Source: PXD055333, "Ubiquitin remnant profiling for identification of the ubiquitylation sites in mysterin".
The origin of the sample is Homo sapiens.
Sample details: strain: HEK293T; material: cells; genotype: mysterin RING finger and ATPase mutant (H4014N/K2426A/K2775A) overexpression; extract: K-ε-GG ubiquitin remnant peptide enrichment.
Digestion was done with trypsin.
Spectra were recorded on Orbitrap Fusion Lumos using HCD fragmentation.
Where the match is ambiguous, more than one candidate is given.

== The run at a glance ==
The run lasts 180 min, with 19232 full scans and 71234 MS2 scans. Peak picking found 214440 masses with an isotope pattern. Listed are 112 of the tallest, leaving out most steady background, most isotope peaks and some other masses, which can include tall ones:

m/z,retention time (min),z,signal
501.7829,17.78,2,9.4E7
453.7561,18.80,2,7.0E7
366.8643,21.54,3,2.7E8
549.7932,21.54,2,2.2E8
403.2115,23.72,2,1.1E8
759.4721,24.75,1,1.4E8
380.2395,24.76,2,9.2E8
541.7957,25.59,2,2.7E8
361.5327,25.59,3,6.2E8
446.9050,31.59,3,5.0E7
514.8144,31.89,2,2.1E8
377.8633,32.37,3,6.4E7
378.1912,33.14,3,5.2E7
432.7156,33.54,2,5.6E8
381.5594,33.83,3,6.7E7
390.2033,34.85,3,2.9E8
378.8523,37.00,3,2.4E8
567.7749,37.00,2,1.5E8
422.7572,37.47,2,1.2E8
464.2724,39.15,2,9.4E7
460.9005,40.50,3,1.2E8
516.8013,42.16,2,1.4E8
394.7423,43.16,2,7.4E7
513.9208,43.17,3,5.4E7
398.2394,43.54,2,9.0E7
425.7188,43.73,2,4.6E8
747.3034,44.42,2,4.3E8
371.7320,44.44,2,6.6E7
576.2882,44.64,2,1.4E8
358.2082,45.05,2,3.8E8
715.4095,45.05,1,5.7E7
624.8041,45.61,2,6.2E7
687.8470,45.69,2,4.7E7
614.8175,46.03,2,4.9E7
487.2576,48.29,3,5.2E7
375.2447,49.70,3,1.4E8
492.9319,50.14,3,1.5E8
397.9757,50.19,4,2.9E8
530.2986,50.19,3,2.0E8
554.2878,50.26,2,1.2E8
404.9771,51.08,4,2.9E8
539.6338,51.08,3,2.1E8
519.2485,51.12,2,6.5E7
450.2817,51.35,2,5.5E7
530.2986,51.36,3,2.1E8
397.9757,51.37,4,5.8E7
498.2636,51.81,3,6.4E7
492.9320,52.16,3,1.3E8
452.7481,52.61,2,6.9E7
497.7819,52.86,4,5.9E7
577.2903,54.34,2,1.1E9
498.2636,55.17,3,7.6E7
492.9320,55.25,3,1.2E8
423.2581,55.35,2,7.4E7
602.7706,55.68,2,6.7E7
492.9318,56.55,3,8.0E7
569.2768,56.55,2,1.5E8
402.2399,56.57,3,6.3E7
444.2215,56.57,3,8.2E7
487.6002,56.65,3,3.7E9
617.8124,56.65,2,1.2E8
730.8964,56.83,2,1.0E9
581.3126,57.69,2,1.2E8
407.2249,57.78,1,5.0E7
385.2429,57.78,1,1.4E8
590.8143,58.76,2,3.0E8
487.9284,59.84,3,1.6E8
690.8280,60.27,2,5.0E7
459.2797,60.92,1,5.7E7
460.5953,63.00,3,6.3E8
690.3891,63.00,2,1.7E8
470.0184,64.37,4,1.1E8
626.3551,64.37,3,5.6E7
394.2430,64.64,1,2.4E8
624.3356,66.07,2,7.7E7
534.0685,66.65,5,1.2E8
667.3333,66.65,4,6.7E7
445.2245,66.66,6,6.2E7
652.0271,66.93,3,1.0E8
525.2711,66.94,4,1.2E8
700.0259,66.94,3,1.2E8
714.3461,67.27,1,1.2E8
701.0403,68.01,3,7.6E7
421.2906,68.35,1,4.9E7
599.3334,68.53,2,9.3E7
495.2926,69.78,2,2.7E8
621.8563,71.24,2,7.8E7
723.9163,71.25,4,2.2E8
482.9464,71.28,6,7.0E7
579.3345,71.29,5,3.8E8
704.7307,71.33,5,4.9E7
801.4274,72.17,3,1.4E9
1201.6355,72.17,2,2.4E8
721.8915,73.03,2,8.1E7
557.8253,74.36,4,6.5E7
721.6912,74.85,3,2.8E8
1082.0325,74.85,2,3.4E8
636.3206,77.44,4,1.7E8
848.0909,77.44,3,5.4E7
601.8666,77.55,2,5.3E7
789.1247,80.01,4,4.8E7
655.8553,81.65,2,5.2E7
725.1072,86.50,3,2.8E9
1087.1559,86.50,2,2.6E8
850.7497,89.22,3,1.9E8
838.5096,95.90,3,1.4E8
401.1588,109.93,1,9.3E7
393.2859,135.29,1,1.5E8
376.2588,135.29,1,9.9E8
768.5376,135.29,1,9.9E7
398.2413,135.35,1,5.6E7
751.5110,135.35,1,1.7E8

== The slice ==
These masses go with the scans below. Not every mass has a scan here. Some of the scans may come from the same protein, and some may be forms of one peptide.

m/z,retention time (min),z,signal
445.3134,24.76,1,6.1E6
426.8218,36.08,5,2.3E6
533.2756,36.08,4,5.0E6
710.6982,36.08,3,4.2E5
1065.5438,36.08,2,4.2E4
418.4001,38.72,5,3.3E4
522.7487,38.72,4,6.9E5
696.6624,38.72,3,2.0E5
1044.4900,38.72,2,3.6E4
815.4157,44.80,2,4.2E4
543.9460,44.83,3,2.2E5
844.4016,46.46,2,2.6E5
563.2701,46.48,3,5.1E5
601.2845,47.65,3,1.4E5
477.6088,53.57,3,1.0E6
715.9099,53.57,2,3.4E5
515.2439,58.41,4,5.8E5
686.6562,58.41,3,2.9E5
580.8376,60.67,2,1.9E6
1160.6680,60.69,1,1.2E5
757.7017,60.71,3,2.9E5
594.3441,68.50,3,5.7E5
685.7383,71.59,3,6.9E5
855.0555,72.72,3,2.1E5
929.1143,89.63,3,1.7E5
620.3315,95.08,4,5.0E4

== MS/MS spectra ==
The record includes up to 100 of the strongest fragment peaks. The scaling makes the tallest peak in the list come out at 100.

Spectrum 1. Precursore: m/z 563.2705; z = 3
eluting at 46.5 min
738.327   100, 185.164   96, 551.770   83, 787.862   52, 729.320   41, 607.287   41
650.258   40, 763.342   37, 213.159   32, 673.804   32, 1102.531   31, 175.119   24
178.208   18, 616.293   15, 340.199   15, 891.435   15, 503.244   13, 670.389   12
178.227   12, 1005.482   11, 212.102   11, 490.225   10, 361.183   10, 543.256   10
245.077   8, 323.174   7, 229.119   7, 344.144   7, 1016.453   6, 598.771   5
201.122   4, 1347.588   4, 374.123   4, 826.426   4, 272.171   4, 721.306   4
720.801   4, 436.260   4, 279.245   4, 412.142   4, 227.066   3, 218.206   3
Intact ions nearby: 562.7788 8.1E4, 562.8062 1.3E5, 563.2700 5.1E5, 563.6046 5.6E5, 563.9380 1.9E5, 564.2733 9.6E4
Best match: IVEDEPNKIC(+57.02)EADR [0.99]
Annotated peaks:
  738.327 y12++
  185.164 a2+
  551.770 y9++
  787.862 y13++
  729.320 y12-H2O++
  607.287 y10-H2O++
  650.258 y5+
  763.342 y6+
  213.159 b2+
  673.804 y11++
  1102.531 y9+
  175.119 y1+
  616.293 y10++
  340.199 internal PNK
  891.435 y7+
  503.244 y8++
  1005.482 y8+
  212.102 internal PN
  490.225 y4+
  361.183 y3+
  543.256 y9-NH3++
  245.077 internal ED
  229.119 internal VE
  344.144 internal VED
  201.122 internal VE-CO
  374.123 internal EDE
  227.066 internal ED-H2O

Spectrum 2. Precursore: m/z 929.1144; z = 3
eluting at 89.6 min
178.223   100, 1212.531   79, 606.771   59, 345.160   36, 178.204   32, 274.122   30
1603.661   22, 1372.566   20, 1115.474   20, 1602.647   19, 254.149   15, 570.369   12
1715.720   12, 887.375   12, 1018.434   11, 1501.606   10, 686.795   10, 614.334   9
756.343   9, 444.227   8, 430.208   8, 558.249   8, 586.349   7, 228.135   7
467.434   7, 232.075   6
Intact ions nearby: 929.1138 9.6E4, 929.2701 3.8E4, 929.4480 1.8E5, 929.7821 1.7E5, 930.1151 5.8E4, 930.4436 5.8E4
Best match: IC(+57.02)AVGITK(+114.04)LLTEC(+57.02)PPMMDTEYTK [0.99]
Annotated peaks:
  1212.531 y10+
  606.771 y10++
  345.160 b3+
  274.122 b2+
  1603.661 y13+ 13C
  1372.566 y11+
  1115.474 y9+
  1602.647 y13+
  1715.720 y14+
  887.375 y7+
  1018.434 y8+
  1501.606 y12+
  686.795 y11++
  614.334 b6+
  756.343 y6+
  444.227 b4+
  558.249 y9++
  228.135 internal AVG
  232.075 internal C(+57.02)A

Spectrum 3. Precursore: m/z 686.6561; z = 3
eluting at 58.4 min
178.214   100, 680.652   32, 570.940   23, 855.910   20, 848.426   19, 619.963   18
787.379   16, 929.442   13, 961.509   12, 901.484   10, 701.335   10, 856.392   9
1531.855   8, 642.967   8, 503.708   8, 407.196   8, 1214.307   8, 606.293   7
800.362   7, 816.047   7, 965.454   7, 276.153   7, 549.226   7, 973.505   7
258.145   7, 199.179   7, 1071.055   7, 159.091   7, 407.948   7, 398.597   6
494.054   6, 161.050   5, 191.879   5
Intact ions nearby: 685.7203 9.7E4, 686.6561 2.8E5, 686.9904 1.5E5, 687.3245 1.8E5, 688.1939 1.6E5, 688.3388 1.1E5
Best match: EAFHDISHC(+57.02)LK(+114.04)AQMEK [0.99]
Annotated peaks:
  680.652 parent-H2O+++
  570.940 y13+++
  855.910 y13++
  848.426 y6+
  619.963 y14+++
  787.379 y12++
  929.442 y14++
  961.509 y7+
  407.196 y3+
  606.293 y5+
  800.362 b7+
  276.153 y2+
  549.226 b9++
  258.145 y2-H2O+

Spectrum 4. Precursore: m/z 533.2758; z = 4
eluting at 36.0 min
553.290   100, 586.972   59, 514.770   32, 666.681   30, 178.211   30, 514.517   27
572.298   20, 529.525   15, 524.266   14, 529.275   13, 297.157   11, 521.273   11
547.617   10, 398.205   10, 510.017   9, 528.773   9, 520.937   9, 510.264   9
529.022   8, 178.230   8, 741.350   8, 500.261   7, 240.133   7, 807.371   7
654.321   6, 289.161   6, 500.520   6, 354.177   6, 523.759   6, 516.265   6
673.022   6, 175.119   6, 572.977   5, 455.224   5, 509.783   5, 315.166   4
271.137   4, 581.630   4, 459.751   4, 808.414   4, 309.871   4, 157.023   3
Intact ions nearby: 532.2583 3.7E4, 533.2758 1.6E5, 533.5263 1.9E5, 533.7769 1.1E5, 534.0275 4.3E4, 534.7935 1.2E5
Best match: EK(+114.04)TPPRPQGQRPEPENR [0.99]
Annotated peaks:
  553.290 b9++
  586.972 y15+++
  529.525 parent-NH3++++ 13C2
  529.275 parent-NH3++++ 13C
  521.273 y13+++ 13C
  528.773 parent-H2O++++
  520.937 y13+++
  529.022 parent-NH3++++
  741.350 y6+
  654.321 y11++
  289.161 y2+
  354.177 b2-H2O+
  516.265 b8-NH3++
  175.119 y1+
  455.224 b3-H2O+
  808.414 b13++

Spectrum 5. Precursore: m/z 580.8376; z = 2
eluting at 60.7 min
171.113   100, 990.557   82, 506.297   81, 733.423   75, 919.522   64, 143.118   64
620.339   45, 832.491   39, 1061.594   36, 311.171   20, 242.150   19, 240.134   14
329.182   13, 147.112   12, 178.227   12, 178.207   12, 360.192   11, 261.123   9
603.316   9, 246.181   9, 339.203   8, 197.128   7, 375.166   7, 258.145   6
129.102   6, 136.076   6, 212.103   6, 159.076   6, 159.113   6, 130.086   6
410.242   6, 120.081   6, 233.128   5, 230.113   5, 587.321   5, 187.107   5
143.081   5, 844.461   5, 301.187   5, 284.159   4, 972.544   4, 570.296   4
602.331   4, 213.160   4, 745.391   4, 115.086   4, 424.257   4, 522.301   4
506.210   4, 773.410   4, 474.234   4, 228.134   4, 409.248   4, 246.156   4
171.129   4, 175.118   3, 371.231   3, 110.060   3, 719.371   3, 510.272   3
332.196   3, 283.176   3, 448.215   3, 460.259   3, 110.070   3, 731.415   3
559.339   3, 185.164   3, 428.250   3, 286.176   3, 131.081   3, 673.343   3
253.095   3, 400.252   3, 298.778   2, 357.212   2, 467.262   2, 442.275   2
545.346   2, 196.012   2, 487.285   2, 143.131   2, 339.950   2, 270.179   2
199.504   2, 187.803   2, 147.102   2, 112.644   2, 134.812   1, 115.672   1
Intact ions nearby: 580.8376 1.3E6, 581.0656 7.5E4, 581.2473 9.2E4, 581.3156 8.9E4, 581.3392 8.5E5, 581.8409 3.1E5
Best match: VAASVLNPYVK [0.99]
Annotated peaks:
  171.113 b2+
  990.557 y9+
  506.297 y4+
  733.423 y6+
  919.522 y8+
  143.118 a2+
  620.339 y5+
  832.491 y7+
  1061.594 y10+
  311.171 b4-H2O+
  242.150 b3+
  240.134 internal ASV-H2O
  329.182 b4+
  147.112 y1+
  360.192 internal PYV
  261.123 internal PY
  603.316 y5-NH3+
  246.181 y2+
  375.166 internal NPY
  258.145 internal ASV
  129.102 y1-H2O+
  136.076 Y immonium
  212.103 internal NP
  159.076 internal AS
  159.113 internal SV-CO
  130.086 y1-NH3+
  410.242 b5-H2O+
  233.128 internal PY-CO
  230.113 internal AAS
  187.107 internal SV
  143.081 internal AA
  301.187 a4+
  972.544 y9-H2O+
  213.160 internal VL
  115.086 internal AA-CO
  424.257 internal VLNP
  522.301 y10-H2O++
  474.234 internal NPYV
  228.134 internal LN
  409.248 y3+
  371.231 internal ASVL
  185.164 internal VL-CO
  428.250 b5+
  131.081 internal AS-CO
  400.252 a5+

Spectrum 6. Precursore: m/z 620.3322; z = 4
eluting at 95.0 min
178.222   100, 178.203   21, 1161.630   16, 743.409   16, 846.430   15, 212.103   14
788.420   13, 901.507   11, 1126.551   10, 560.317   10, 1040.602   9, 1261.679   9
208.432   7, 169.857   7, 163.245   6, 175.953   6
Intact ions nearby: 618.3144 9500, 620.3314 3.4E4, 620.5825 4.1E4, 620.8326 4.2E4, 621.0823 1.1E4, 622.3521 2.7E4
Best match: FK(+114.04)LDLDFPNLPYLLDGK(+114.04)NK [0.30]
Annotated peaks:
  1161.630 y9+
  743.409 y12++
  846.430 b6+
  788.420 y6+
  901.507 y7+
  560.317 y4+

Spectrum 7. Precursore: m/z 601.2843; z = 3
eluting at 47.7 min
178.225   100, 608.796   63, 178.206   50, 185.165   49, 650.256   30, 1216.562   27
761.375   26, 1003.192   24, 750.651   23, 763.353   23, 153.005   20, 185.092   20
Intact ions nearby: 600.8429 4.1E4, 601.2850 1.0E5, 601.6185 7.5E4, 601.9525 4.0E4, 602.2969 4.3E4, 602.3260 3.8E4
Relative to scan 1, this peptide measures about 114.04 Da heavier. The peaks in common include that scan's y5+ and y6+. Shifted by that mass, divided by the ion's charge: scan 1's y9+ to 1216.562, y9++ to 608.796.
Best match: IVEDEPNK(+114.04)IC(+57.02)EADR [0.60]
Annotated peaks:
  608.796 y9++
  185.165 a2+
  650.256 y5+
  1216.562 y9+
  763.353 y6+

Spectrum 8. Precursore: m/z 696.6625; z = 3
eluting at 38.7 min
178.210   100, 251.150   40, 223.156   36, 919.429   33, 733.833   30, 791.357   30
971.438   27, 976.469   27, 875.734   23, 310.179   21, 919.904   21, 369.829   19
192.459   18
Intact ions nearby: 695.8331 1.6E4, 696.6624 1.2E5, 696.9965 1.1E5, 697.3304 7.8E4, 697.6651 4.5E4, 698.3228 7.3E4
Best match: HLNK(+114.04)MQNHGYENPTYK [0.90]
Annotated peaks:
  251.150 b2+
  223.156 a2+
  919.429 y14++
  733.833 b11++
  971.438 y8+
  310.179 y2+

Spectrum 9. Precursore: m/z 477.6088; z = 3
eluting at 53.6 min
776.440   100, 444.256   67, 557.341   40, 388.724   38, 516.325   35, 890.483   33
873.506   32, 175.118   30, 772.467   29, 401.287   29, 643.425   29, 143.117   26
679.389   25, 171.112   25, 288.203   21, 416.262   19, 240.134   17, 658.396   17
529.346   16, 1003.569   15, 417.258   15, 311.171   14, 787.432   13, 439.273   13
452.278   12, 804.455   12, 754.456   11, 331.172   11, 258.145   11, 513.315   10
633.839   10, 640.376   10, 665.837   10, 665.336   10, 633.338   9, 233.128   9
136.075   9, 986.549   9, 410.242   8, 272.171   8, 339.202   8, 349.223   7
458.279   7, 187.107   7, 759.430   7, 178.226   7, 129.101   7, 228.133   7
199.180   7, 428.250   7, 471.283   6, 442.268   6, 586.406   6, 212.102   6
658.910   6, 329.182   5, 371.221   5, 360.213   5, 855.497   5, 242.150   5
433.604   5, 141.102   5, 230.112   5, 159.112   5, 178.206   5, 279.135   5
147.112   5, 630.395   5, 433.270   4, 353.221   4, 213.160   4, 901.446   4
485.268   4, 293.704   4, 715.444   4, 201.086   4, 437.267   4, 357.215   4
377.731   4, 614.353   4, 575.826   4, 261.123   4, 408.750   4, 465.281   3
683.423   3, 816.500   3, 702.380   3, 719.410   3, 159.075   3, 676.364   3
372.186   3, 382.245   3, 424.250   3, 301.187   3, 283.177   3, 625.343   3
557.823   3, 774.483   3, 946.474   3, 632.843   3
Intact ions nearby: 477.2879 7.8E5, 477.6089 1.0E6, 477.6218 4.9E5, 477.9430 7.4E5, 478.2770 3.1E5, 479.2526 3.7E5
Compared with scan 5, this peptide measures about 270.14 Da heavier. Recurring here: scan 5's b2+, b3+, b4+ and b5+. Shifted by that mass: scan 5's y1+ to 417.258 (y2+ here), y2+ to 516.325 (y3+ here), y3+ to 679.389 (y4+ here), y4+ to 776.440 (y5+ here), y5+ to 890.483 (y6+ here).
Best match: VAASVLNPYVK(+114.04)R [0.99]
Annotated peaks:
  776.440 y5+
  388.724 y5++
  516.325 y3+
  890.483 y6+
  175.118 y1+
  143.117 a2+
  679.389 y4+
  171.112 b2+
  240.134 internal ASV-H2O
  1003.569 y7+
  417.258 y2+
  311.171 b4-H2O+
  258.145 internal ASV
  136.075 Y immonium
  986.549 y7-NH3+
  410.242 b5-H2O+
  428.250 b5+
  212.102 internal AAS-H2O
  329.182 b4+
  242.150 b3+
  230.112 internal AAS
  301.187 a4+

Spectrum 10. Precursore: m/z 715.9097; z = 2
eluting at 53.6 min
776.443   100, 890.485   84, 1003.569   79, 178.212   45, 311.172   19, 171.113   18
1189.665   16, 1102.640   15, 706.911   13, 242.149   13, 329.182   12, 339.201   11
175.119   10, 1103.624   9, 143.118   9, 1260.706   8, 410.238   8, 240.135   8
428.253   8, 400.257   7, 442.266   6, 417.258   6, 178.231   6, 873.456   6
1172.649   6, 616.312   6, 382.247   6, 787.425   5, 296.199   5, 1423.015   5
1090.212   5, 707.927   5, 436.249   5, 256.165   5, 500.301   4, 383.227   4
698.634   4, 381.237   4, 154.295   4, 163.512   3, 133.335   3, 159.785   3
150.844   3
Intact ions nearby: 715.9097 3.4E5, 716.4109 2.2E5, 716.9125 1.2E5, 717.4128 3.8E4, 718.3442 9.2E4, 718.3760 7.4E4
Same neutral mass as scan 9, in a different charge state and at about the same time. Recurring here: scan 9's b3+, b4+, b5+, y1+, y2+, y5+, y6+ and y7+.
Best match: VAASVLNPYVK(+114.04)R [0.99]
Annotated peaks:
  776.443 y5+
  890.485 y6+
  1003.569 y7+
  311.172 b4-H2O+
  171.113 b2+
  1189.665 y9+
  1102.640 y8+
  706.911 parent-H2O++
  242.149 b3+
  329.182 b4+
  175.119 y1+
  143.118 a2+
  1260.706 y10+
  410.238 b5-H2O+
  428.253 b5+
  400.257 a5+
  417.258 y2+
  873.456 y6-NH3+
  1172.649 y9-NH3+

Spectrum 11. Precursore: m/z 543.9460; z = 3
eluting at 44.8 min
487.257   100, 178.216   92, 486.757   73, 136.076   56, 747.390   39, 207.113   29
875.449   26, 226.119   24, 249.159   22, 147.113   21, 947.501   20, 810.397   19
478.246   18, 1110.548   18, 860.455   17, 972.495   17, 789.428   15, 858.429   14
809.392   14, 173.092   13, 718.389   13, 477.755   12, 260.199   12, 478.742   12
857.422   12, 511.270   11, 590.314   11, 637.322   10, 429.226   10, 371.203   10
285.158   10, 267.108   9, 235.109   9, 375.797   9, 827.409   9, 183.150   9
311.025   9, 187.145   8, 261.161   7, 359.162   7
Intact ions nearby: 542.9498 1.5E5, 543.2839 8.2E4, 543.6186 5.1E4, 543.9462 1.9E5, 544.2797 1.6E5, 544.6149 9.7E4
Best match: YATALYSAASK(+114.04)QNK [0.98]
Annotated peaks:
  136.076 Y immonium
  207.113 a2+
  147.113 y1+
  947.501 y8+
  1110.548 y9+
  860.455 y7+
  789.428 y6+
  718.389 y5+
  371.203 y3-H2O+
  235.109 b2+
  261.161 y2+

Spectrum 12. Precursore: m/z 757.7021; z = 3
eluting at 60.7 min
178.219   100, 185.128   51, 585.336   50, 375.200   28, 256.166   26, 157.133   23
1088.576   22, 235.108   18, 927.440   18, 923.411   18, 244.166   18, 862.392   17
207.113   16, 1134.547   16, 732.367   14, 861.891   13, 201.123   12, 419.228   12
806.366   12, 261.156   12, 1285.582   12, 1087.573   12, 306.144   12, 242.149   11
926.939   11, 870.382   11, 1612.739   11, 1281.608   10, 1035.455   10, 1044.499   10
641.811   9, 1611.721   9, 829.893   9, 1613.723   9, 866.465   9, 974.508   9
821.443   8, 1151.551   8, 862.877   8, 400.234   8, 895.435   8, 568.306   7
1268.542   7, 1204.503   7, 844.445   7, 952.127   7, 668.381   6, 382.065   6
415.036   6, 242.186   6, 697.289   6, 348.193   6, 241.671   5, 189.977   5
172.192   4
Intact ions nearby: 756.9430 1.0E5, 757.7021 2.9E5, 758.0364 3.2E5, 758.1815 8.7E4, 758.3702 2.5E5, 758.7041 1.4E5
Best match: IAAYLQSDQFC(+57.02)K(+114.04)M(+15.99)PINNK [0.99]
Annotated peaks:
  185.128 b2+
  585.336 y5+
  375.200 y3+
  256.166 b3+
  157.133 a2+
  235.108 internal AY
  927.440 y14++ 13C
  862.392 y13-NH3++ 13C
  207.113 internal AY-CO
  1134.547 y8+
  732.367 y6+
  861.891 y13-NH3++
  419.228 b4+
  806.366 y12++
  261.156 y2+
  306.144 internal AAY
  242.149 internal LQ
  926.939 y14++
  1281.608 y9+
  1611.721 y12+
  974.508 y7+
  568.306 y5-NH3+
  348.193 internal AYL

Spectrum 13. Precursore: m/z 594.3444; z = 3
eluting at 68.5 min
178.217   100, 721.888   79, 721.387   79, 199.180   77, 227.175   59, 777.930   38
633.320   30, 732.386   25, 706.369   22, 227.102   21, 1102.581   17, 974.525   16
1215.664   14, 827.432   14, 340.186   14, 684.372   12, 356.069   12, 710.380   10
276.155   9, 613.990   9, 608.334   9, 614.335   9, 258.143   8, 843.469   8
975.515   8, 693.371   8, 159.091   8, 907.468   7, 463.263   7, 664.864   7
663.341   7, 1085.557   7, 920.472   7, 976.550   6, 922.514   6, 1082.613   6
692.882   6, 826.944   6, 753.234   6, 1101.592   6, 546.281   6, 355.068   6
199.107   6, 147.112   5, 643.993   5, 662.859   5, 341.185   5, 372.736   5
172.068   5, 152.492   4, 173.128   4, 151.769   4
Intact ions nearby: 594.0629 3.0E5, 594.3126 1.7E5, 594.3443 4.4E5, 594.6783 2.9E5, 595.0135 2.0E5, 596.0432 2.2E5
Best match: IIIPEIQK(+114.04)VSGNVEK [0.99]
Annotated peaks:
  721.888 y12++ 13C
  721.387 y12++
  199.180 a2+
  227.175 b2+
  777.930 y13++
  633.320 y6+
  732.386 y7+
  227.102 internal PE
  1102.581 y9+
  974.525 y8+
  1215.664 y10+
  340.186 internal IPE
  710.380 internal PEIQK(+114.04)
  276.155 y2+
  608.334 y10++
  258.143 y2-H2O+
  1085.557 y9-NH3+
  546.281 y5+
  199.107 internal PE-CO
  147.112 y1+

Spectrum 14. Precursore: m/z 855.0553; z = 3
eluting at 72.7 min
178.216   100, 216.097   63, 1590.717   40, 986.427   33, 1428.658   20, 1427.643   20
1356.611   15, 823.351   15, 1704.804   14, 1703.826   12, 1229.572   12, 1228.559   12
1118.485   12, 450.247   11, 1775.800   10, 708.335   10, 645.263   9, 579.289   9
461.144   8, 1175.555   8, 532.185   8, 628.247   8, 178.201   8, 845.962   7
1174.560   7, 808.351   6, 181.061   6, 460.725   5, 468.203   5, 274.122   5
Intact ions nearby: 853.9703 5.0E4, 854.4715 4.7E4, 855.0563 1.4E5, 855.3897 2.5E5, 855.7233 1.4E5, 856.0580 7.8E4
Best match: SQIC(+57.02)DNAALYAQK(+114.04)YDEEFQR [0.99]
Annotated peaks:
  216.097 b2+
  1590.717 y11+
  986.427 y7+
  1428.658 y10+ 13C
  1427.643 y10+
  1356.611 y9+
  823.351 y6+
  1703.826 y12+
  1229.572 y19-H2O++
  1228.559 y8+
  1118.485 b10-H2O+
  450.247 y3+
  708.335 y5+
  579.289 y4+
  461.144 internal C(+57.02)DNA
  274.122 internal IC(+57.02)

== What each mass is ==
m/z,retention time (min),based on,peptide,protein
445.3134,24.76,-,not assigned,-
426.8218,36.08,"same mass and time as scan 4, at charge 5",EK(+114.04)TPPRPQGQRPEPENR,RNF185
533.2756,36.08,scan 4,EK(+114.04)TPPRPQGQRPEPENR,RNF185
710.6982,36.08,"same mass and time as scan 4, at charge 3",EK(+114.04)TPPRPQGQRPEPENR,RNF185
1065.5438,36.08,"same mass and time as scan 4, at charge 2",EK(+114.04)TPPRPQGQRPEPENR,RNF185
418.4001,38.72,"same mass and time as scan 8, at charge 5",HLNK(+114.04)MQNHGYENPTYK,APLP2
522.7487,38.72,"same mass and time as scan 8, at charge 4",HLNK(+114.04)MQNHGYENPTYK,APLP2
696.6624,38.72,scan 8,HLNK(+114.04)MQNHGYENPTYK,APLP2
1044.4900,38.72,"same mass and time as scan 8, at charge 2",HLNK(+114.04)MQNHGYENPTYK,APLP2
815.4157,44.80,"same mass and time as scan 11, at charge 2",YATALYSAASK(+114.04)QNK,ATP5PO
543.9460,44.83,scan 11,YATALYSAASK(+114.04)QNK,ATP5PO
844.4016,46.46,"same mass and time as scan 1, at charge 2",IVEDEPNKIC(+57.02)EADR,CSE1L
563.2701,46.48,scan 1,IVEDEPNKIC(+57.02)EADR,CSE1L
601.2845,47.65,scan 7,IVEDEPNK(+114.04)IC(+57.02)EADR (uncertain),"CSE1L, if the peptide is right"
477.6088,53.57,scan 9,VAASVLNPYVK(+114.04)R,ATP5PO
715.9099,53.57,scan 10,VAASVLNPYVK(+114.04)R,ATP5PO
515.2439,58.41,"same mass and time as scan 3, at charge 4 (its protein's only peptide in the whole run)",EAFHDISHC(+57.02)LK(+114.04)AQMEK,TMEM31 (rests on one peptide)
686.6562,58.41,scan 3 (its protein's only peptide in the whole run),EAFHDISHC(+57.02)LK(+114.04)AQMEK,TMEM31 (rests on one peptide)
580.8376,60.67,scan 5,VAASVLNPYVK,ATP5PO
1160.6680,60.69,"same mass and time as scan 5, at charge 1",VAASVLNPYVK,ATP5PO
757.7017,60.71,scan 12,IAAYLQSDQFC(+57.02)K(+114.04)M(+15.99)PINNK,GSTM3
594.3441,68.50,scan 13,IIIPEIQK(+114.04)VSGNVEK,CSE1L
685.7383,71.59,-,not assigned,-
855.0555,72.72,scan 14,SQIC(+57.02)DNAALYAQK(+114.04)YDEEFQR,CSE1L
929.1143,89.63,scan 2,IC(+57.02)AVGITK(+114.04)LLTEC(+57.02)PPMMDTEYTK,CSE1L
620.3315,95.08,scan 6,FK(+114.04)LDLDFPNLPYLLDGK(+114.04)NK (only a guess),"GSTM3, if the peptide is right"

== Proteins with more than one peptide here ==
- Scans 1, 2, 13 and 14: 4 peptides of Exportin-2 (CSE1L, P55060). These scans cover residues 76-89, 269-288, 825-839 and 841-863 of its 971 residues. Scan 7 may belong here too.
- Scans 5, 9, 10 and 11: 3 peptides of ATP synthase peripheral stalk subunit OSCP, mitochondrial (ATP5PO, P48047). These scans cover residues 41-54 and 74-85 of its 213 residues.